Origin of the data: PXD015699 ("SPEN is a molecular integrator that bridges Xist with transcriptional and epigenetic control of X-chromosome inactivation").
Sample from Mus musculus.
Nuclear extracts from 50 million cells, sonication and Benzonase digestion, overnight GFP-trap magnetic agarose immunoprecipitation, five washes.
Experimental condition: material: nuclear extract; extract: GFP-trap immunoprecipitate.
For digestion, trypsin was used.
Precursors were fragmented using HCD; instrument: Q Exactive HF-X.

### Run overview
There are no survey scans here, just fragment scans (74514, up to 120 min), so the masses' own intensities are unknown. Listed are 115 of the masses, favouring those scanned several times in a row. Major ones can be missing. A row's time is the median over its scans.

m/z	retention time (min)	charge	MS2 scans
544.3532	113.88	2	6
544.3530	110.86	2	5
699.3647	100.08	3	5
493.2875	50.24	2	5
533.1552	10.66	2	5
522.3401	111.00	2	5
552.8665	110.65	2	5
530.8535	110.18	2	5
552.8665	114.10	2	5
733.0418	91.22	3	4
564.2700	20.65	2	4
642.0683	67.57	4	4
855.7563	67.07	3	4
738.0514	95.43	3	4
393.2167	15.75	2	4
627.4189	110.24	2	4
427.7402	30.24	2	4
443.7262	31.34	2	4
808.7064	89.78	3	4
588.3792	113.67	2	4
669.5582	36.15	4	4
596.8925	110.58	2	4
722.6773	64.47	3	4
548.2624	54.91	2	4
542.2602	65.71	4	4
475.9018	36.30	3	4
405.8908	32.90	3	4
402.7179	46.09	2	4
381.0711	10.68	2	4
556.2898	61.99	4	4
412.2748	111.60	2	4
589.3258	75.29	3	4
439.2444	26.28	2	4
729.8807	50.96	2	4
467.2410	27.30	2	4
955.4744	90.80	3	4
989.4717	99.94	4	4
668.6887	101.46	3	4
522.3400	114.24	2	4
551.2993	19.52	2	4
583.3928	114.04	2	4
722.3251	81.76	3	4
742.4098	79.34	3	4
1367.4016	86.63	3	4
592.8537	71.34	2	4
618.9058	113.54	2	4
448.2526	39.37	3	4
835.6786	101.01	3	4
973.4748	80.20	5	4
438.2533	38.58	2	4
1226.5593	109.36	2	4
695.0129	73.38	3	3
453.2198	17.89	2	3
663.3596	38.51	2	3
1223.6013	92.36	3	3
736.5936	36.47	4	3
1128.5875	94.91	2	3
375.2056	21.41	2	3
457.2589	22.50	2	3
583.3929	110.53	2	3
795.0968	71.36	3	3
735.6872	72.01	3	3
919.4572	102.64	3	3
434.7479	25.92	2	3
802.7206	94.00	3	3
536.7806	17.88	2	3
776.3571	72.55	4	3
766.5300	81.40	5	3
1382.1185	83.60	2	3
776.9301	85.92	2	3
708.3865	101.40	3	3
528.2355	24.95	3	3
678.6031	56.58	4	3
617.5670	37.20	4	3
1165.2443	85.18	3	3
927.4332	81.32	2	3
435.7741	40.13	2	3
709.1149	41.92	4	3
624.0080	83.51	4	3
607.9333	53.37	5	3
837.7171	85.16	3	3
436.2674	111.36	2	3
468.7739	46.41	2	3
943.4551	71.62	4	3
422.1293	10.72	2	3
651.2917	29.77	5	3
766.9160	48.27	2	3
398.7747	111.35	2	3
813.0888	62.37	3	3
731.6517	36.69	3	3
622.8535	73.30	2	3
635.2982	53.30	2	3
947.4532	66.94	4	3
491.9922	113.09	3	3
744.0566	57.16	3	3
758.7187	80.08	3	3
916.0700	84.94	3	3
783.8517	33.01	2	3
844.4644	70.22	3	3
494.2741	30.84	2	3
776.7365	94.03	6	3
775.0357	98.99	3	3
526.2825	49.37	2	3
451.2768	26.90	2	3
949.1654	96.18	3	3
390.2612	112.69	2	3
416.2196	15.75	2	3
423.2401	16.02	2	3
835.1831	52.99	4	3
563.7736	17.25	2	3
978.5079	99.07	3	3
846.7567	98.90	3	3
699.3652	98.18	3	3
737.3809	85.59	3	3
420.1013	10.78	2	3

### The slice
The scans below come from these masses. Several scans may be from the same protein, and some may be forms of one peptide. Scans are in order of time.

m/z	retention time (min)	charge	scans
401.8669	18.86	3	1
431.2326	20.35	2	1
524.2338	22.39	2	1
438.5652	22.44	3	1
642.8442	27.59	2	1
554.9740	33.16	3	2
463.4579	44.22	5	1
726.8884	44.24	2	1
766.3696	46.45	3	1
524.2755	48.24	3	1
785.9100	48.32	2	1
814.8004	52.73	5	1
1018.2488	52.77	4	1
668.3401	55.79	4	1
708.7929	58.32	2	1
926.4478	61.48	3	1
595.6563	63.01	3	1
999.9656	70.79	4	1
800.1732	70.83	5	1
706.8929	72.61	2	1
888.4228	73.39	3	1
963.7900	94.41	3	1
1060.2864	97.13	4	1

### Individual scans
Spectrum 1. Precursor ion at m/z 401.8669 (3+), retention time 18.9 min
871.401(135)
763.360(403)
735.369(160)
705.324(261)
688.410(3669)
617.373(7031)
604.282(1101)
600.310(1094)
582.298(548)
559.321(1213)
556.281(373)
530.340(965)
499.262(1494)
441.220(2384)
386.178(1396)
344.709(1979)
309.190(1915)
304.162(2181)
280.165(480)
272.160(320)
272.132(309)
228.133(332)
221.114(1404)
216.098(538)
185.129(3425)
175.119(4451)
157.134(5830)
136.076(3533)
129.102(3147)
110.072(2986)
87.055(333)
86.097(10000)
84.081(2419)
Annotation:
m/z 86.10: L/I immonium
m/z 175.12: y1+
m/z 136.08: Y immonium
m/z 110.07: H immonium
m/z 441.22: y3+
m/z 304.16: y2+
m/z 499.26: b4+
m/z 221.11: y3++
m/z 386.18: b3+
m/z 604.28: y4+
m/z 600.31: b5+
m/z 582.30: b5-H2O+
m/z 87.06: a1+
m/z 705.32: y5+
Assignment: NRDLTYHER
Match probability: 0.99
Close rivals: -
Protein: Zinc finger MYM-type protein 4 (Zmym4, A2A791)

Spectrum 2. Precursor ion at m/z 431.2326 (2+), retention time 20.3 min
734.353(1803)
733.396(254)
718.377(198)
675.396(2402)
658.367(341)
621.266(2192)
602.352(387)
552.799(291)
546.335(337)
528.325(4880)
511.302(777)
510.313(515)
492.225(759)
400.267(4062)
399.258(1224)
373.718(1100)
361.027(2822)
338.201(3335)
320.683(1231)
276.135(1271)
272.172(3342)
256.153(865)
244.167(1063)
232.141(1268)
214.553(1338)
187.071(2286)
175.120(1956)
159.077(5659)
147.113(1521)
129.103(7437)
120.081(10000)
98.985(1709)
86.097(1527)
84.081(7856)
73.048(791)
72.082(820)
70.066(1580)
Annotation:
m/z 120.08: F immonium
m/z 84.08: K-NH3 immonium
m/z 159.08: a2+
m/z 528.33: y4+
m/z 400.27: y3+
m/z 272.17: y2+
m/z 338.20: y5++
m/z 675.40: y5+
m/z 187.07: b2+
m/z 175.12: y1+
m/z 70.07: P immonium
m/z 276.14: internal FQ
m/z 373.72: y6++
m/z 256.15: y4-NH3++
m/z 511.30: y4-NH3+
m/z 510.31: y4-H2O+
m/z 658.37: y5-NH3+
Assignment: DAFQKPR
Match probability: 0.99
Close rivals: -
Protein: Transcription factor 7-like 1 (Tcf7l1, Q9Z1J1)

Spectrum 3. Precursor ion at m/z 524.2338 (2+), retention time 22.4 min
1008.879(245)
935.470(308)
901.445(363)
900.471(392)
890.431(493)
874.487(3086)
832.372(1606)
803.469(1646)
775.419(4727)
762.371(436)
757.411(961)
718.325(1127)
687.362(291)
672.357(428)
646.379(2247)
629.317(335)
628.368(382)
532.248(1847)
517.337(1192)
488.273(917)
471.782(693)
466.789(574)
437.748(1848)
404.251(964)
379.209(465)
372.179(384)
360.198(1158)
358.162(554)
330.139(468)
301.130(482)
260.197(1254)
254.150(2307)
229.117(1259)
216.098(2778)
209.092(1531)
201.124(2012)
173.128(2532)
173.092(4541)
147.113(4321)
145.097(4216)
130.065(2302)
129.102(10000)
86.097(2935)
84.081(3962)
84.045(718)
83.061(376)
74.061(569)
Annotation:
m/z 216.10: b2+
m/z 532.25: y5+
m/z 832.37: y7+
m/z 360.20: y3+
m/z 718.33: y6+
m/z 84.05: Q-NH3 immonium
m/z 330.14: b3+
Assignment: SQNWGDGQR
Match probability: 0.90
Close rivals: -
Protein: Trinucleotide repeat-containing gene 6C protein (Tnrc6c, Q3UHC0)

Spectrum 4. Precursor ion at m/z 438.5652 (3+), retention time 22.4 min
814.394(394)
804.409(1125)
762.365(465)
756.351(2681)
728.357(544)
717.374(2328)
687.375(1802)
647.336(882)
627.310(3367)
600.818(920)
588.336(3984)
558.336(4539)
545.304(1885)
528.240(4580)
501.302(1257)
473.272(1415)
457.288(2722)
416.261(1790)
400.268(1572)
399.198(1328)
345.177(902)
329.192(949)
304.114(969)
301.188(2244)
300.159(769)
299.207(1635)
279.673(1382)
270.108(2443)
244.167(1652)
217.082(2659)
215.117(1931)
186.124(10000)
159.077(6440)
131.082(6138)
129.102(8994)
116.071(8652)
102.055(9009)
Annotation:
m/z 102.06: E immonium
m/z 129.10: y1-H2O+
m/z 528.24: b4+
m/z 558.34: y5+
m/z 627.31: b5+
m/z 457.29: y4+
m/z 756.35: b6+
m/z 687.38: y6+
m/z 400.27: y3+
m/z 279.67: y5++
m/z 399.20: b3+
m/z 600.82: y10++
m/z 728.36: a6+
Assignment: [Acetyl]-AEREVETGPRK
Match probability: 0.99
Close rivals: -
Protein: Zinc finger MYM-type protein 4 (Zmym4, A2A791)

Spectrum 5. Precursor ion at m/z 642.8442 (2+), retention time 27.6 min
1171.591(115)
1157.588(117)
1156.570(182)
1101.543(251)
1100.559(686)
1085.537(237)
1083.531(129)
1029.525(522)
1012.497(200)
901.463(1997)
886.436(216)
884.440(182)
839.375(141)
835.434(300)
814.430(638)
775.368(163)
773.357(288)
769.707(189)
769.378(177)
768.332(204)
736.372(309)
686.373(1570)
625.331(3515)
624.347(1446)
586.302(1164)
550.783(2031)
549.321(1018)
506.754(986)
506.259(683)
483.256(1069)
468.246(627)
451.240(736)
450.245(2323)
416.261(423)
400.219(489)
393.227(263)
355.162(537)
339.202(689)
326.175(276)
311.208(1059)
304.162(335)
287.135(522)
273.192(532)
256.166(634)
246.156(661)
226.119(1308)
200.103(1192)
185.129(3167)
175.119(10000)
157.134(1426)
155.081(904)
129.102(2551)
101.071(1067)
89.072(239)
Annotation:
m/z 175.12: y1+
m/z 185.13: b2+
m/z 450.25: y4+
m/z 550.78: y10++
m/z 901.46: y8+
m/z 686.37: y6+
m/z 157.13: a2+
m/z 200.10: internal AQ
m/z 586.30: y11++
m/z 101.07: Q immonium
m/z 506.75: y9-NH3++
m/z 451.24: y8++
m/z 1100.56: y10+
m/z 506.26: y9-H2O++
m/z 246.16: y2+
m/z 814.43: y7+
m/z 256.17: b3+
m/z 287.14: internal AQS
m/z 1029.53: y9+
m/z 736.37: b7+
m/z 393.23: y3+
m/z 1012.50: y9-NH3+
m/z 884.44: y8-NH3+
m/z 1083.53: y10-NH3+
m/z 1171.59: y11+
Assignment: LAAQSQHVGFAR
Match probability: 0.99
Close rivals: -
Protein: Zinc finger MYM-type protein 4 (Zmym4, A2A791)

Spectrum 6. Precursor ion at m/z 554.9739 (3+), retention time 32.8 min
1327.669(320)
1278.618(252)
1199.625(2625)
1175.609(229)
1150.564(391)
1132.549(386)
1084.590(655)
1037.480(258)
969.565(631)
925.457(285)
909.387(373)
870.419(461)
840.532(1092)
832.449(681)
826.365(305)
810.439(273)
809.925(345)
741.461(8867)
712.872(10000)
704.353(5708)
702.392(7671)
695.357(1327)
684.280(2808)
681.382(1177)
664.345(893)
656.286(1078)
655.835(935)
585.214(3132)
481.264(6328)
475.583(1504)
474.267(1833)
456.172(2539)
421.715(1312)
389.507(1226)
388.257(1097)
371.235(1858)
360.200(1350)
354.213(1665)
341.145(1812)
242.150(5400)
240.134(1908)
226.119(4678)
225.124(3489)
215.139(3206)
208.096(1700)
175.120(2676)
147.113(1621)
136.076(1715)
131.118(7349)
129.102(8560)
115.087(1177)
Annotation: -
Assignment: unassigned

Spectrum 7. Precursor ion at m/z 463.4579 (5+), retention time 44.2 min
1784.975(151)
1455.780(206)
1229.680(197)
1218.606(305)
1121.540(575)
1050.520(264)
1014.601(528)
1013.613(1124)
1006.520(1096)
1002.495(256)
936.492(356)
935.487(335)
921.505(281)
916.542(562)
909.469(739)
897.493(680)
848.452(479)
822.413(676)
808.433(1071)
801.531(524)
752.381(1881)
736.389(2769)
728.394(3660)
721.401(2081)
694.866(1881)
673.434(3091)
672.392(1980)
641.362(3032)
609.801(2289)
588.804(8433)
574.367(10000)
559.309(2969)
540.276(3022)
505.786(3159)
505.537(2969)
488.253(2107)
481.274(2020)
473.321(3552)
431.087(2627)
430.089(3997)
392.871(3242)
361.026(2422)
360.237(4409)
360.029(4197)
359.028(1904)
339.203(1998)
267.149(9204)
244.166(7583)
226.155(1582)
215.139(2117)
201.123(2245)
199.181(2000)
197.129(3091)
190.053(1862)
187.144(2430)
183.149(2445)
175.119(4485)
Annotation:
m/z 574.37: y5+
m/z 267.15: a2+
m/z 175.12: y1+
m/z 360.24: y3+
m/z 728.39: y13++
m/z 473.32: y4+
m/z 673.43: y6+
m/z 641.36: y17+++
m/z 339.20: internal PLQ
m/z 1013.61: y9+
m/z 801.53: y7+
m/z 1455.78: y13+
m/z 1229.68: y11+
Assignment: FFPPLQKPESEPDKVTIGKR
Match probability: 0.99
Close rivals: -
Protein: Zinc finger MYM-type protein 4 (Zmym4, A2A791)

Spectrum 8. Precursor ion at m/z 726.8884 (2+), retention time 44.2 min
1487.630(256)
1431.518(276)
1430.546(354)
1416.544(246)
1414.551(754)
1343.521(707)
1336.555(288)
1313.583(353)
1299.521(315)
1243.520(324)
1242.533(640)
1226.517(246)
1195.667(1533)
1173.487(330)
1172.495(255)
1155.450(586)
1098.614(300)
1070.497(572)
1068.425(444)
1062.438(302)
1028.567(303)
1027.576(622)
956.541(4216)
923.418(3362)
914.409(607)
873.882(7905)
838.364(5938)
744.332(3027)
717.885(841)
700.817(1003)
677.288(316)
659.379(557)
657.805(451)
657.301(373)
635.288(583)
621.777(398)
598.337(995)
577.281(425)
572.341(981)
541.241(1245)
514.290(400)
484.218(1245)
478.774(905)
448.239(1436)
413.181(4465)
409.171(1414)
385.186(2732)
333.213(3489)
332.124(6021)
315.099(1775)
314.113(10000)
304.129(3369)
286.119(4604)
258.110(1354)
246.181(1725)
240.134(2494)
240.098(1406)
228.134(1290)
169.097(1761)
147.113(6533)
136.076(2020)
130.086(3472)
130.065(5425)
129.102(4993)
Annotation:
m/z 147.11: y1+
m/z 129.10: y1-H2O+
m/z 956.54: y10+
m/z 130.09: y1-NH3+
m/z 240.13: internal PAA
m/z 1195.67: y13+
m/z 409.17: b4-NH3+
m/z 240.10: b2-H2O+
m/z 258.11: b2+
m/z 598.34: y13++
m/z 572.34: y6+
m/z 478.77: y10++
m/z 717.89: p-H2O++
m/z 1027.58: y11+
m/z 514.29: y11++
m/z 1098.61: y12+
Assignment: QEPAAPSLSPAVSAK
Match probability: 0.99
Close rivals: -
Protein: Transcription factor 7-like 1 (Tcf7l1, Q9Z1J1)

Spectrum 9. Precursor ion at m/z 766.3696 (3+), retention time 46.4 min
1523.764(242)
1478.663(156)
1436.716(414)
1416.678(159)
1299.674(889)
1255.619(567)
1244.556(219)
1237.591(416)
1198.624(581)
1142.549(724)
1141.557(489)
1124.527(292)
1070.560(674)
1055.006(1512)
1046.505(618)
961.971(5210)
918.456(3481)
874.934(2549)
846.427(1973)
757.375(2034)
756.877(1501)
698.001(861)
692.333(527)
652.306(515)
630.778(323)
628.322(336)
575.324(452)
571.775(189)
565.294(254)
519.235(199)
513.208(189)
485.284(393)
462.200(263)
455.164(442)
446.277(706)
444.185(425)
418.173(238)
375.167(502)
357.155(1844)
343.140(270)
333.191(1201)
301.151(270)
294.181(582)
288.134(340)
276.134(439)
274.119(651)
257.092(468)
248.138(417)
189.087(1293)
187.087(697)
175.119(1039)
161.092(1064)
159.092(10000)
Annotation:
m/z 159.09: W immonium
m/z 961.97: y18++
m/z 918.46: y17++
m/z 874.93: y16++
m/z 846.43: y15++
m/z 357.16: b3-H2O+
m/z 1055.01: y19++
m/z 189.09: b2+
m/z 333.19: y2+
m/z 161.09: a2+
m/z 1299.67: y11+
m/z 446.28: y3+
m/z 1070.56: y9+
m/z 274.12: internal WS
m/z 1046.51: y19-NH3++
m/z 1198.62: y10+
m/z 375.17: b3+
m/z 575.32: y4+
m/z 444.19: b4-H2O+
m/z 1436.72: y12+
m/z 288.13: internal TW
m/z 301.15: internal TQA
m/z 462.20: b4+
m/z 1523.76: y13+
m/z 418.17: internal WSSG
Assignment: STWSSGPASHTQASLSHELWK
Match probability: 0.99
Close rivals: -
Protein: Trinucleotide repeat-containing gene 6C protein (Tnrc6c, Q3UHC0)

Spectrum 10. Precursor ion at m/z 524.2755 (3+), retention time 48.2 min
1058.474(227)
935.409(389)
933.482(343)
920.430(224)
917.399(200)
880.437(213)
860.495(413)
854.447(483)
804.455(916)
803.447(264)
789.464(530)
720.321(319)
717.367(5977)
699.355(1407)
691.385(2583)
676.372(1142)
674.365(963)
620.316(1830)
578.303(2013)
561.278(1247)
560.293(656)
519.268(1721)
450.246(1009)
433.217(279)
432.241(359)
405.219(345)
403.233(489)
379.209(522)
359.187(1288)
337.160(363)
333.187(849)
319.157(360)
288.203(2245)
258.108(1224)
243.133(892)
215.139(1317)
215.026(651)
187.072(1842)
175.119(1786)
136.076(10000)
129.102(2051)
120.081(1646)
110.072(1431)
Annotation:
m/z 136.08: Y immonium
m/z 717.37: y6+
m/z 691.39: b6+
m/z 578.30: b5+
m/z 620.32: y5+
m/z 175.12: y1+
m/z 519.27: y4+
m/z 110.07: H immonium
m/z 699.36: y6-H2O+
m/z 359.19: y6++
m/z 561.28: b5-NH3+
m/z 450.25: b4+
m/z 674.37: b6-NH3+
m/z 333.19: y3+
m/z 560.29: b5-H2O+
m/z 379.21: b3+
m/z 854.45: b7+
m/z 337.16: internal HAQ
m/z 432.24: b4-H2O+
m/z 933.48: b8-H2O+
m/z 433.22: b4-NH3+
m/z 880.44: y7+
Assignment: QLHAQLYPTWSAR
Match probability: 0.99
Close rivals: -
Protein: Transcription factor 7-like 1 (Tcf7l1, Q9Z1J1)

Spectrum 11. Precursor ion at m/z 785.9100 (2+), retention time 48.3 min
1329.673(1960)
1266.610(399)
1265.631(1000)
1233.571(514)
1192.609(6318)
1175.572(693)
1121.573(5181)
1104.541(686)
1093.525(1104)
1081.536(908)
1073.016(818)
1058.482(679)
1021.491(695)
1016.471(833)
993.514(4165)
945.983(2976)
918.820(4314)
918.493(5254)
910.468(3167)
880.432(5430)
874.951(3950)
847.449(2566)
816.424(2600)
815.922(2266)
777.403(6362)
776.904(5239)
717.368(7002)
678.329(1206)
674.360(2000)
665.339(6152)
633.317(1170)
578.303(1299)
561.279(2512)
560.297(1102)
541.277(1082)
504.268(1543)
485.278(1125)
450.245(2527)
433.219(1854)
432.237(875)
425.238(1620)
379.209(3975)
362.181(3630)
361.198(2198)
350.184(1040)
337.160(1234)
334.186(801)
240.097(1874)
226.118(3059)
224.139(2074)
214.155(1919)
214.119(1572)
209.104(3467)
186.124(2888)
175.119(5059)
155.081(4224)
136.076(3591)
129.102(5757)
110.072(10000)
The same neutral mass as scan 10, in a different charge state and at about the same time. Shared peaks include that scan's b3+, b4+, b5+, y1+, y6+ and y7+.
Annotation:
m/z 110.07: H immonium
m/z 717.37: y6+
m/z 777.40: p-NH3++
m/z 1192.61: y10+
m/z 665.34: y11++
m/z 880.43: y7+
m/z 776.90: p-H2O++
m/z 1121.57: y9+
m/z 175.12: y1+
m/z 993.51: y8+
m/z 379.21: b3+
m/z 362.18: b3-NH3+
m/z 136.08: Y immonium
m/z 209.10: internal HA
m/z 450.25: b4+
m/z 561.28: b5-NH3+
m/z 361.20: b3-H2O+
m/z 224.14: b2-H2O+
m/z 674.36: b6-NH3+
m/z 1329.67: y11+
m/z 214.16: a2+
m/z 433.22: b4-NH3+
m/z 578.30: b5+
m/z 337.16: internal HAQ
m/z 560.30: b5-H2O+
m/z 350.18: y6-H2O++
m/z 432.24: b4-H2O+
m/z 1104.54: y9-NH3+
Assignment: QLHAQLYPTWSAR
Match probability: 0.99
Close rivals: -
Protein: Transcription factor 7-like 1 (Tcf7l1, Q9Z1J1)

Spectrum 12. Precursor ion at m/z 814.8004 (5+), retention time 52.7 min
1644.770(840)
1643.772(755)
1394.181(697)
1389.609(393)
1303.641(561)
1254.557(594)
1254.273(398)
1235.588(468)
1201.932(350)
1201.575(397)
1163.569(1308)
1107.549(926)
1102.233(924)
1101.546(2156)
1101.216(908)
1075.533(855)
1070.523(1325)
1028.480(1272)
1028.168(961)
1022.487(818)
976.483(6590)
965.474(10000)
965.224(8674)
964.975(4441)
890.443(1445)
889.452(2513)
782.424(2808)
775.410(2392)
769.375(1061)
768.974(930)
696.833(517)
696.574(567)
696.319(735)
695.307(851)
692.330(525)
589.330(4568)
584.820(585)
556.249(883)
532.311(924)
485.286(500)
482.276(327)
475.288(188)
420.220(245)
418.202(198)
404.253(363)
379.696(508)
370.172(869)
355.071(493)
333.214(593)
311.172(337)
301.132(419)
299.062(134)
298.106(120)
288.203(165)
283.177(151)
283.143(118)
Annotation:
m/z 976.48: y10+
m/z 589.33: y7+
m/z 889.45: y9+
m/z 775.41: y8+
m/z 1101.55: y31+++ M+1
m/z 769.38: b7+
m/z 532.31: y6+
m/z 1101.22: y31+++
m/z 556.25: internal PGTNW
m/z 370.17: internal NPGT
m/z 1644.77: y16+ M+1
m/z 1643.77: y16+
m/z 1394.18: y26++
m/z 333.21: y3+
m/z 1303.64: y13+
m/z 379.70: y8-NH3++
m/z 301.13: internal WGG
m/z 404.25: y4+
m/z 311.17: b3+
m/z 475.29: y5+
m/z 283.18: a3+
Assignment: VNPGTNWGESLKPGPQQNWAHKPQDNNVSNWGGAASVK
Match probability: 0.90
Close rivals: -
Protein: Trinucleotide repeat-containing gene 6C protein (Tnrc6c, Q3UHC0)

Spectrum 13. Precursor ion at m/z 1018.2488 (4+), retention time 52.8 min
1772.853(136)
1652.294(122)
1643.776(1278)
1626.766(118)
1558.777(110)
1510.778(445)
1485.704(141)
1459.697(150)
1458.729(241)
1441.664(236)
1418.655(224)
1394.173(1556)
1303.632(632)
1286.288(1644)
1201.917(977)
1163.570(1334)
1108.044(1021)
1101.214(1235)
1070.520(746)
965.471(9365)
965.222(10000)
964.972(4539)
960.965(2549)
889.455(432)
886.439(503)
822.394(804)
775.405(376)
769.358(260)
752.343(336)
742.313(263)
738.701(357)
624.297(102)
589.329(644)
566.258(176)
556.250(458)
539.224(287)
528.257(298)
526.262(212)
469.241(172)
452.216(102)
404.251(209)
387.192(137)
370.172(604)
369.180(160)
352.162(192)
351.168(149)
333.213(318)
The same neutral mass as scan 12, at another charge and at about the same time. Shared peaks include that scan's y4+, y7+, y8+, y9+, y13+, y16+, y26++ and y31+++.
Annotation:
m/z 965.22: y36++++ M+1
m/z 965.47: y36++++ M+2
m/z 964.97: y36++++
m/z 1286.29: y36+++
m/z 1394.17: y26++
m/z 1643.78: y16+
m/z 1101.21: y31+++
m/z 822.39: y16++
m/z 589.33: y7+
m/z 1303.63: y13+
m/z 370.17: internal NPGT
m/z 886.44: y17++
m/z 556.25: internal PGTNW
m/z 889.46: y9+
m/z 775.41: y8+
m/z 752.34: b7-NH3+
m/z 333.21: y3+
m/z 769.36: b7+
m/z 1418.66: y14+
m/z 404.25: y4+
m/z 566.26: b6-NH3+
m/z 469.24: b5+
m/z 351.17: b4-NH3+
m/z 1772.85: b17-H2O+
m/z 1626.77: y16-NH3+
m/z 452.22: b5-NH3+
Assignment: VNPGTNWGESLKPGPQQNWAHKPQDNNVSNWGGAASVK
Match probability: 0.90
Close rivals: -
Protein: Trinucleotide repeat-containing gene 6C protein (Tnrc6c, Q3UHC0)

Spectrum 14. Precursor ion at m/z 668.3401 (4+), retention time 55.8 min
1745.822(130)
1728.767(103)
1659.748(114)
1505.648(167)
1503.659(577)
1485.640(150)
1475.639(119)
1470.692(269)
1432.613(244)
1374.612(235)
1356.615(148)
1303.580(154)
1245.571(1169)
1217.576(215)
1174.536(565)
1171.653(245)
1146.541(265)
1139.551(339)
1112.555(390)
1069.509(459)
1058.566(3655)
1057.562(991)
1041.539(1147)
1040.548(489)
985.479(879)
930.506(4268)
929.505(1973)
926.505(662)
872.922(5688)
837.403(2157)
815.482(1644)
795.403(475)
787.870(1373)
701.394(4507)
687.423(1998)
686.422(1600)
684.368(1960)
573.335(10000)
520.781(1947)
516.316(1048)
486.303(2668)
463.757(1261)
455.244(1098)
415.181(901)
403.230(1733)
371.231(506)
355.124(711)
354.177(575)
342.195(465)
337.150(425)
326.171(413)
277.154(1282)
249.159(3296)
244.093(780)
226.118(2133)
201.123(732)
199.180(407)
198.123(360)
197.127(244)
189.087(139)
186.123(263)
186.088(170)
Annotation:
m/z 573.34: y5+
m/z 872.92: b15++
m/z 701.39: y6+
m/z 837.40: b14++
m/z 226.12: internal PQ
m/z 684.37: y6-NH3+
m/z 403.23: y3+
m/z 787.87: b13++
m/z 463.76: y8++
m/z 455.24: y8-NH3++
m/z 516.32: y4+
m/z 985.48: b17++
m/z 926.51: y8+
m/z 354.18: internal PQQ
m/z 371.23: b3+
m/z 342.20: y6-H2O++
m/z 1069.51: b9+
m/z 326.17: internal PLD
m/z 198.12: internal PQ-CO
m/z 186.09: internal QG
Assignment: IKEEPLDDEYDRAVAPQQGLLDR
Match probability: 0.90
Close rivals: -
Protein: Zinc finger MYM-type protein 4 (Zmym4, A2A791)

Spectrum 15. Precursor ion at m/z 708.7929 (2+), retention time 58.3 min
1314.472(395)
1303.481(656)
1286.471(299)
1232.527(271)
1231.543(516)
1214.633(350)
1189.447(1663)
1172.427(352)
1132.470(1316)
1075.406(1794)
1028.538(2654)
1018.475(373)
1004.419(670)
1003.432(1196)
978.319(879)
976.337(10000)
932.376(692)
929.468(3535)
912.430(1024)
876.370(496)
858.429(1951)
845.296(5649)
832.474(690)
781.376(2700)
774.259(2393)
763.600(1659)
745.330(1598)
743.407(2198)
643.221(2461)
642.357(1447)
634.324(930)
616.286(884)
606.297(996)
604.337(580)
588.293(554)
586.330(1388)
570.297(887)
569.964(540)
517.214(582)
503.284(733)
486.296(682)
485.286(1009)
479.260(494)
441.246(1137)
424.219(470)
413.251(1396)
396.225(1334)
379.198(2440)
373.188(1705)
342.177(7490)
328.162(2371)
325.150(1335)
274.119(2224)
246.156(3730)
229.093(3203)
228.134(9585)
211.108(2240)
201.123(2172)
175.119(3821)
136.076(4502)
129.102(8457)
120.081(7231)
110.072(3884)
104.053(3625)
Annotation:
m/z 976.34: y8+
m/z 228.13: b2+
m/z 129.10: y1-H2O+
m/z 342.18: b3+
m/z 845.30: y7+
m/z 136.08: Y immonium
m/z 104.05: M immonium
m/z 774.26: y6+
m/z 328.16: internal NNV
m/z 211.11: b2-NH3+
m/z 1075.41: y9+
m/z 1189.45: y10+
m/z 413.25: a4+
m/z 325.15: b3-NH3+
m/z 441.25: b4+
m/z 1303.48: y11+
m/z 424.22: b4-NH3+
m/z 1172.43: y10-NH3+
m/z 1286.47: y11-NH3+
Assignment: INNVMAM[Oxidation]CE[Dehydrated]YCK
Match probability: 0.85
Close rivals: other - 0.15
Protein: Zinc finger MYM-type protein 4 (Zmym4, A2A791)

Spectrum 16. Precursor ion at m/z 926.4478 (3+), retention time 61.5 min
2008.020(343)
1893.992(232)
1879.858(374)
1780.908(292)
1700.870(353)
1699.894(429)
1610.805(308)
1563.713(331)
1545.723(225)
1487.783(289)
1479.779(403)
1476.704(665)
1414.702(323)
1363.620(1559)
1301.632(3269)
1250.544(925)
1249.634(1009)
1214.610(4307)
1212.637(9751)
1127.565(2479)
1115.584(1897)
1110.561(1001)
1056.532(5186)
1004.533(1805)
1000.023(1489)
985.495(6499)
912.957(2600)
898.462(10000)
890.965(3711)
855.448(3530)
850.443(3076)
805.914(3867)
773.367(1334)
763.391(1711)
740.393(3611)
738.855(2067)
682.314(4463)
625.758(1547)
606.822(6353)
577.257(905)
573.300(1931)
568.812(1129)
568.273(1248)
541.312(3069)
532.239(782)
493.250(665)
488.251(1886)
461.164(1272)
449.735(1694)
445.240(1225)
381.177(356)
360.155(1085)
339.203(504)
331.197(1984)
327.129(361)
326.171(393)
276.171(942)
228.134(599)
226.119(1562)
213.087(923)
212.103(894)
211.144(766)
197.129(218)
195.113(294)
Annotation:
m/z 898.46: y8+
m/z 985.50: y9+
m/z 1056.53: y10+
m/z 682.31: b12++
m/z 1214.61: y12+
m/z 1301.63: y13+
m/z 1127.57: y11+
m/z 738.86: b13++
m/z 331.20: y3+
m/z 573.30: y5+
m/z 763.39: b6+
m/z 449.74: y8++
m/z 226.12: internal PQ
m/z 1363.62: b12+
m/z 773.37: b14-H2O++
m/z 568.27: internal PLDQN
m/z 445.24: y4+
m/z 212.10: internal PN
m/z 211.14: b2+
m/z 1476.70: b13+
m/z 493.25: y9++
m/z 228.13: internal NL
m/z 339.20: b3+
m/z 326.17: internal PLD
m/z 1879.86: b18+
m/z 1545.72: b14-H2O+
Assignment: LPQWTHPNSMGNLSSAASPLDQNPSK
Match probability: 0.99
Close rivals: -
Protein: Trinucleotide repeat-containing gene 6C protein (Tnrc6c, Q3UHC0)

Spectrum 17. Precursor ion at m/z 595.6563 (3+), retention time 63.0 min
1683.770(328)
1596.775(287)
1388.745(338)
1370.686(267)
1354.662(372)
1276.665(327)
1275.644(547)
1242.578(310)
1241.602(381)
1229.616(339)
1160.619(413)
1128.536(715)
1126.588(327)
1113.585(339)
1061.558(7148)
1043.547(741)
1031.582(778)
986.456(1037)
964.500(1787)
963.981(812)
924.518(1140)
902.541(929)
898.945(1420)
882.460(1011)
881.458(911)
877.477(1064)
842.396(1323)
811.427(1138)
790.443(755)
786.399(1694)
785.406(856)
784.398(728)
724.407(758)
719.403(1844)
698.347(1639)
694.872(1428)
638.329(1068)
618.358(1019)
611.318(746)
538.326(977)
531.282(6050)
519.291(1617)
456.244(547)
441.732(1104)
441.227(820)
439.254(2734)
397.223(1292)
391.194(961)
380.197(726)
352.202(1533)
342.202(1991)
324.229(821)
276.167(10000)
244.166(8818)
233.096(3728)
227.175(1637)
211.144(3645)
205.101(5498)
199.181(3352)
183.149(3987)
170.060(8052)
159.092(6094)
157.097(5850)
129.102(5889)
Annotation:
m/z 276.17: y2+
m/z 1061.56: y10+
m/z 159.09: W immonium
m/z 531.28: y10++
m/z 439.25: internal PLLD
m/z 342.20: internal LLD
m/z 719.40: y6+
m/z 964.50: y9+
m/z 519.29: y4+
m/z 694.87: y13++
m/z 397.22: b3+
m/z 638.33: y12++
m/z 877.48: y8+
m/z 618.36: y5+
m/z 538.33: internal PLLDV
m/z 391.19: y3+
m/z 324.23: internal PLL
m/z 724.41: b6+
m/z 790.44: y7+
m/z 1043.55: y10-H2O+
m/z 1275.64: y12+
m/z 1160.62: y11+
m/z 1388.75: y13+
Assignment: WPLLDVPSSATVKDTR
Match probability: 0.99
Close rivals: -
Protein: Transcription factor 7-like 1 (Tcf7l1, Q9Z1J1)

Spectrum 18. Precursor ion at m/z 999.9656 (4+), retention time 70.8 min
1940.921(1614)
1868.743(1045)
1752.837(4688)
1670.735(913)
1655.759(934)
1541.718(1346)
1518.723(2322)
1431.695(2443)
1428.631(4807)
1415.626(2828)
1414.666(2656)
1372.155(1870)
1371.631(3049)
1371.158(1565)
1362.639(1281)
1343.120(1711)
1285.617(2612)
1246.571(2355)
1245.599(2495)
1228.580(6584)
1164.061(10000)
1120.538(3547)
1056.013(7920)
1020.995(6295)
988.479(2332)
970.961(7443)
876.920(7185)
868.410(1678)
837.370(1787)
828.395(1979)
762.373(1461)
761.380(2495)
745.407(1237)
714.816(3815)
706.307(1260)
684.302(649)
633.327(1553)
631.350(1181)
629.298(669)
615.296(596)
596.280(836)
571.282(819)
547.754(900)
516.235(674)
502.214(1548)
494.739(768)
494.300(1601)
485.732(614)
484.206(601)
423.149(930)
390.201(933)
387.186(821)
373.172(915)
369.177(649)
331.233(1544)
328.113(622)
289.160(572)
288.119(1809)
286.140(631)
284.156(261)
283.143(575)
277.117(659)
Annotation:
m/z 1164.06: y20++
m/z 1056.01: y18++
m/z 970.96: y16++
m/z 876.92: y14++
m/z 1228.58: y21++
m/z 1428.63: b13+
m/z 1752.84: y14+
m/z 714.82: b13++
m/z 1120.54: y19++
m/z 1414.67: y25++
m/z 761.38: b6+
m/z 1245.60: y10+
m/z 1431.70: y11+
m/z 1246.57: b33+++
m/z 988.48: b9-H2O+
m/z 1518.72: y12+
m/z 828.40: y13++
m/z 288.12: internal SEA
m/z 868.41: y14-NH3++
m/z 1940.92: y16+
m/z 494.30: y4+
m/z 1371.16: y24++
m/z 633.33: b5+
m/z 331.23: y3+
m/z 1541.72: b14+
m/z 1362.64: y24-NH3++
m/z 706.31: b13-NH3++
m/z 745.41: y6+
m/z 631.35: y5+
m/z 1655.76: y13+
m/z 390.20: b3+
m/z 423.15: internal YSGD
m/z 373.17: internal EKD
m/z 1670.74: b15+
m/z 387.19: internal SEAV
m/z 494.74: b9-H2O++
m/z 277.12: internal FE
m/z 286.14: internal GDL
Assignment: IFEKDQGSTYSGDLESEAVSTPHSWEEELNHYALK
Match probability: 0.99
Close rivals: -
Protein: Zinc finger MYM-type protein 4 (Zmym4, A2A791)

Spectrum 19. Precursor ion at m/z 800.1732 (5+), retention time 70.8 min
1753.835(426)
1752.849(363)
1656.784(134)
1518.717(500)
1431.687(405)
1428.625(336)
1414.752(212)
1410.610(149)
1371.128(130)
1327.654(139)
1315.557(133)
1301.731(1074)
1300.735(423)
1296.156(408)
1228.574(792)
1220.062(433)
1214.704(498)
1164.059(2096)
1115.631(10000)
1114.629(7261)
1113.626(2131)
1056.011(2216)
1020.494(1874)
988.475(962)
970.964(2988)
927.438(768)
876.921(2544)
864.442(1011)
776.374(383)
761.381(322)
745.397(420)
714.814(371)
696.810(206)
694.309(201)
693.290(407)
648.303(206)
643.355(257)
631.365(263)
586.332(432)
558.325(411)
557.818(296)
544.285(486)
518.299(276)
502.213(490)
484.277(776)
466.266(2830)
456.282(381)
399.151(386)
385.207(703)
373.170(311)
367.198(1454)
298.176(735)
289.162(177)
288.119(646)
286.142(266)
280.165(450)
The same neutral mass as scan 18, in a different charge state and at about the same time. The peaks in common include that scan's y12+, y14+, y14++, y16++, y18++, y20++, y21++ and y24++.
Annotation:
m/z 970.96: y16++
m/z 876.92: y14++
m/z 1056.01: y18++
m/z 1164.06: y20++
m/z 1020.49: y17++
m/z 988.48: b9-H2O+
m/z 1228.57: y21++
m/z 927.44: y15++
m/z 385.21: internal VSTP
m/z 288.12: internal SEA
m/z 1518.72: y12+
m/z 1220.06: y21-NH3++
m/z 745.40: y6+
m/z 1431.69: y11+
m/z 776.37: y20+++
m/z 714.81: b13++
m/z 1752.85: y14+
m/z 1428.63: b13+
m/z 761.38: b6+
m/z 373.17: internal EKD
m/z 518.30: b4+
m/z 286.14: internal GDL
m/z 631.37: y5+
m/z 648.30: b12-H2O++
m/z 1410.61: b13-H2O+
m/z 1371.13: y24++
Assignment: IFEKDQGSTYSGDLESEAVSTPHSWEEELNHYALK
Match probability: 0.90
Close rivals: -
Protein: Zinc finger MYM-type protein 4 (Zmym4, A2A791)

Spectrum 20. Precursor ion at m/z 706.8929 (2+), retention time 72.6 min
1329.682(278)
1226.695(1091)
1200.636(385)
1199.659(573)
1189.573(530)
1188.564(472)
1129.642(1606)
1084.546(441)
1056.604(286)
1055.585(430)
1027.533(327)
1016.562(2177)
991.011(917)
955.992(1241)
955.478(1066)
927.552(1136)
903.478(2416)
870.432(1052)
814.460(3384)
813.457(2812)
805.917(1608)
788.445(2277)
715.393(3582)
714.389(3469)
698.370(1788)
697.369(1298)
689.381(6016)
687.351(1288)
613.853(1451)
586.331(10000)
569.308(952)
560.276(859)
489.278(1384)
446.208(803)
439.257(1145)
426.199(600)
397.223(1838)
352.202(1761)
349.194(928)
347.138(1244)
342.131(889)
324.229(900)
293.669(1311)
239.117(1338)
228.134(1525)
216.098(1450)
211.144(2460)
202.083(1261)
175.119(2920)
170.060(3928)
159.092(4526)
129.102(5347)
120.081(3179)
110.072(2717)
Against scan 17, the neutral mass is about 372.18 Da lighter. Recurring here: scan 17's b3+. Shifted by that mass: that scan's y10+ to 689.38 (y7+ here), y11+ to 788.45 (y8+ here), y12+ to 903.48 (y9+ here), y13+ to 1016.56 (y10+ here).
Annotation:
m/z 689.38: y7+
m/z 129.10: y1-H2O+
m/z 159.09: W immonium
m/z 903.48: y9+
m/z 788.45: y8+
m/z 1016.56: y10+
m/z 397.22: b3+
m/z 1129.64: y11+
m/z 613.85: y12++
m/z 439.26: internal PLLD
m/z 1226.70: y12+
m/z 324.23: internal PLL
Assignment: WPLLDVPSSATVK
Match probability: 0.99
Close rivals: -
Protein: Transcription factor 7-like 1 (Tcf7l1, Q9Z1J1)

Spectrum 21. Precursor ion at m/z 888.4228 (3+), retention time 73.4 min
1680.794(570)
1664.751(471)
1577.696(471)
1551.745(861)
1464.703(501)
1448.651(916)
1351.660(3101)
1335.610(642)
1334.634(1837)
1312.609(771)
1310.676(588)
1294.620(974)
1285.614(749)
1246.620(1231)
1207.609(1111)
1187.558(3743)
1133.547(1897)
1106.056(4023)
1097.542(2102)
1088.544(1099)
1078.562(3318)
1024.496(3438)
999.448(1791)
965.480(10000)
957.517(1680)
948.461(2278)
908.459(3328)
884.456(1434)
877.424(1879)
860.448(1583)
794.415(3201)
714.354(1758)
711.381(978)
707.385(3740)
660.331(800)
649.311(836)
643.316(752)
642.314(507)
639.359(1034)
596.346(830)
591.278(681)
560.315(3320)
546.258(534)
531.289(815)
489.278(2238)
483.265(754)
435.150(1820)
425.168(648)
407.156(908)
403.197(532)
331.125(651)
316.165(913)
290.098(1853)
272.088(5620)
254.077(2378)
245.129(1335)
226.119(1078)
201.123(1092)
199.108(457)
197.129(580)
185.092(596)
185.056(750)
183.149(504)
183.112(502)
Annotation:
m/z 965.48: y9+
m/z 272.09: b3-H2O+
m/z 1106.06: y21++
m/z 707.39: y6+
m/z 908.46: y8+
m/z 560.32: y5+
m/z 1078.56: y10+
m/z 794.42: y7+
m/z 1351.66: y13+
m/z 489.28: y4+
m/z 1097.54: y21-NH3++
m/z 290.10: b3+
m/z 1334.63: y13-NH3+
m/z 435.15: b4-H2O+
m/z 245.13: internal PF
m/z 1207.61: y11+
m/z 316.17: internal PFA
m/z 531.29: internal PFASK
m/z 660.33: internal PFASKE
m/z 1312.61: b12+
m/z 185.06: b2-H2O+
m/z 403.20: internal PFAS
Assignment: DSSYPFASKESIGSELGNSFASNIR
Match probability: 0.99
Close rivals: -
Protein: Zinc finger MYM-type protein 4 (Zmym4, A2A791)
Likely co-fragmented peptide: ISENFYFDLNSDSVK, 2+, precursor 889.42. Ions: b2+ 201.12, b5+ 591.28, y6+ 649.31, y8+ 877.42, y9+ 1024.50, y10+ 1187.56, y14+ 1664.75

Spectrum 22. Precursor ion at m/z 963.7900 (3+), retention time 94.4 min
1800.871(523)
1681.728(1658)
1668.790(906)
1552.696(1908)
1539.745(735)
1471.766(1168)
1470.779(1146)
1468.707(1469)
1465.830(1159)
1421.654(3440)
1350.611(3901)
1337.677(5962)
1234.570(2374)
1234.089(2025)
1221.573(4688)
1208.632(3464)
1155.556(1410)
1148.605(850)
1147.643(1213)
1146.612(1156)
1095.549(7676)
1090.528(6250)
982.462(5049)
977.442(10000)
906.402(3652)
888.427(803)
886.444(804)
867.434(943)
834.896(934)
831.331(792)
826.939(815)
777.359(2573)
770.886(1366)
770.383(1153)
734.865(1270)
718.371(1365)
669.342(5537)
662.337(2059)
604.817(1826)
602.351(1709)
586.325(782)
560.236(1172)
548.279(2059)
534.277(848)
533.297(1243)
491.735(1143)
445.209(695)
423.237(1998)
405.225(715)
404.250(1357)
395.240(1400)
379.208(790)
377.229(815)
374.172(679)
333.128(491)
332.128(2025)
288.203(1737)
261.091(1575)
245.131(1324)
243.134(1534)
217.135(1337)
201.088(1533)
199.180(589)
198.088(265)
Annotation:
m/z 977.44: y8+
m/z 1095.55: b10+
m/z 1090.53: y9+
m/z 1337.68: b12+
m/z 669.34: b12++
m/z 982.46: b9+
m/z 1221.57: y10+
m/z 1350.61: y11+
m/z 906.40: y7+
m/z 1208.63: b11+
m/z 1421.65: y12+
m/z 777.36: y6+
m/z 1234.57: b22-H2O++
m/z 548.28: b10++
m/z 662.34: y5+
m/z 332.13: internal EMA
m/z 1234.09: y21++
m/z 423.24: b4+
m/z 1552.70: y13+
m/z 604.82: b11++
m/z 1681.73: y14+
m/z 261.09: internal EM
m/z 243.13: internal LE
m/z 201.09: internal EA
m/z 1468.71: b13+
m/z 395.24: a4+
m/z 770.89: b14++ M+1
m/z 404.25: y3+
m/z 217.14: internal PF-CO
m/z 245.13: internal PF
m/z 734.87: b13++
m/z 533.30: y4+
m/z 560.24: internal PFEAD
m/z 770.38: b14++
m/z 491.74: b9++
m/z 867.43: b8+
m/z 834.90: b15++
m/z 1668.79: b15+
m/z 1539.75: b14+
m/z 405.23: b4-H2O+
m/z 445.21: internal PFEA
m/z 374.17: internal PFE
Assignment: LATHPFEADLLEMAEMIAEDEEKEK
Match probability: 0.99
Close rivals: -
Protein: Zinc finger MYM-type protein 4 (Zmym4, A2A791)

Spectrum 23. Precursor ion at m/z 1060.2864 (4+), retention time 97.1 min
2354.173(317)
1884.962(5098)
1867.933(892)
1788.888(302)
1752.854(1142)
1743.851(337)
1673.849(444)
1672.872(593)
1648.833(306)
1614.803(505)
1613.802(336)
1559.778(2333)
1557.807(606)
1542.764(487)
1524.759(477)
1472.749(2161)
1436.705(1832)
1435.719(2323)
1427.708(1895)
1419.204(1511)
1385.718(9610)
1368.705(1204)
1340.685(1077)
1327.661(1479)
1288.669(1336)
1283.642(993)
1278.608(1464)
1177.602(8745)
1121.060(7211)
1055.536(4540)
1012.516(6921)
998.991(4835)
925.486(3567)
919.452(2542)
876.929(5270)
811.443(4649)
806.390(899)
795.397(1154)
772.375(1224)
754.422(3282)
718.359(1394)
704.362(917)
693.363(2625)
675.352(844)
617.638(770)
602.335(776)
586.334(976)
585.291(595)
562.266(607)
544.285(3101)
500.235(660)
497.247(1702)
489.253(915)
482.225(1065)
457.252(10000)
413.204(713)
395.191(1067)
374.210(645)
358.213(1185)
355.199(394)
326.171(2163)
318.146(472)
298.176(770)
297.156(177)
Annotation:
m/z 457.25: y5+
m/z 1385.72: y14+
m/z 1177.60: b21++
m/z 1121.06: b20++
m/z 1012.52: y11+
m/z 876.93: b16++
m/z 1884.96: y19+
m/z 998.99: b18++
m/z 811.44: y9+
m/z 1055.54: b19++
m/z 925.49: y10+
m/z 754.42: y8+
m/z 544.29: y6+
m/z 693.36: y14++
m/z 919.45: b8+
m/z 1559.78: y16+
m/z 1435.72: b13+
m/z 326.17: internal IPD
m/z 1472.75: y15+
m/z 497.25: b4+
m/z 718.36: b13++
m/z 1288.67: y13+
m/z 772.38: b7+
m/z 1368.71: y14-NH3+
m/z 358.21: internal PFL
m/z 795.40: b15++
m/z 1752.85: b16+
m/z 1283.64: b23++
m/z 489.25: internal PFLM
m/z 1867.93: y19-NH3+
m/z 675.35: internal PGYPFL
m/z 602.34: internal PFLMI
m/z 298.18: internal PLS
m/z 413.20: internal PDLS
m/z 500.24: internal PDLSS
m/z 374.21: internal PYL
m/z 562.27: internal PGYPF
m/z 1672.87: y17+
m/z 1542.76: y16-NH3+
m/z 318.15: internal YPG
m/z 355.20: internal GPLS
m/z 1613.80: b29++
m/z 2354.17: b21+
Assignment: RPQDGAFFKGPAYPGYPFLMIPDLSSPYLSNGPLSPGGAR
Match probability: 0.99
Close rivals: -
Protein: a variant or close relative of Transcription factor 7-like 1 (Tcf7l1, Q9Z1J1)

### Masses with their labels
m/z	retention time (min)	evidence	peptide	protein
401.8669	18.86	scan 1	NRDLTYHER	Zmym4
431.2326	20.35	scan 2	DAFQKPR	Tcf7l1
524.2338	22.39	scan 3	SQNWGDGQR	Tnrc6c
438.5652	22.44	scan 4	[Acetyl]-AEREVETGPRK	Zmym4
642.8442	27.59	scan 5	LAAQSQHVGFAR	Zmym4
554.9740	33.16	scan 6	unassigned	-
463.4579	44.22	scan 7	FFPPLQKPESEPDKVTIGKR	Zmym4
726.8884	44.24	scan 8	QEPAAPSLSPAVSAK	Tcf7l1
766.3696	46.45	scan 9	STWSSGPASHTQASLSHELWK	Tnrc6c
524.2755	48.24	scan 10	QLHAQLYPTWSAR	Tcf7l1
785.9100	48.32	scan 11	QLHAQLYPTWSAR	Tcf7l1
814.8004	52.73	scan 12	VNPGTNWGESLKPGPQQNWAHKPQDNNVSNWGGAASVK	Tnrc6c
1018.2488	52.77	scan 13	VNPGTNWGESLKPGPQQNWAHKPQDNNVSNWGGAASVK	Tnrc6c
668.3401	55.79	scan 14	IKEEPLDDEYDRAVAPQQGLLDR	Zmym4
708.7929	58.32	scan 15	INNVMAM[Oxidation]CE[Dehydrated]YCK	Zmym4
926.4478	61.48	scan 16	LPQWTHPNSMGNLSSAASPLDQNPSK	Tnrc6c
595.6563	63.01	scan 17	WPLLDVPSSATVKDTR	Tcf7l1
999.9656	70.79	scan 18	IFEKDQGSTYSGDLESEAVSTPHSWEEELNHYALK	Zmym4
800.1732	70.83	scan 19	IFEKDQGSTYSGDLESEAVSTPHSWEEELNHYALK	Zmym4
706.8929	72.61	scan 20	WPLLDVPSSATVK	Tcf7l1
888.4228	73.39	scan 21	DSSYPFASKESIGSELGNSFASNIR	Zmym4
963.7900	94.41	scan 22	LATHPFEADLLEMAEMIAEDEEKEK	Zmym4
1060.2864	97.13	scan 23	RPQDGAFFKGPAYPGYPFLMIPDLSSPYLSNGPLSPGGAR	a variant or close relative of Tcf7l1

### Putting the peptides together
- Scans 1, 4, 5, 7, 14, 15, 18, 19, 21 and 22: 9 peptides of Zinc finger MYM-type protein 4 (Zmym4, A2A791). These scans cover residues 2-12, 171-179, 224-271, 669-680, 722-733, 1038-1062, 1082-1116 and 1426-1445 of its 1549 residues.
- Scans 2, 8, 10, 11, 17, 20 and 23: 6 peptides of Transcription factor 7-like 1 (Tcf7l1, Q9Z1J1) or of its close relatives.
- Scans 3, 9, 12, 13 and 16: 4 peptides of Trinucleotide repeat-containing gene 6C protein (Tnrc6c, Q3UHC0). These scans cover residues 579-587, 649-686, 1297-1322 and 1443-1463 of its 1690 residues.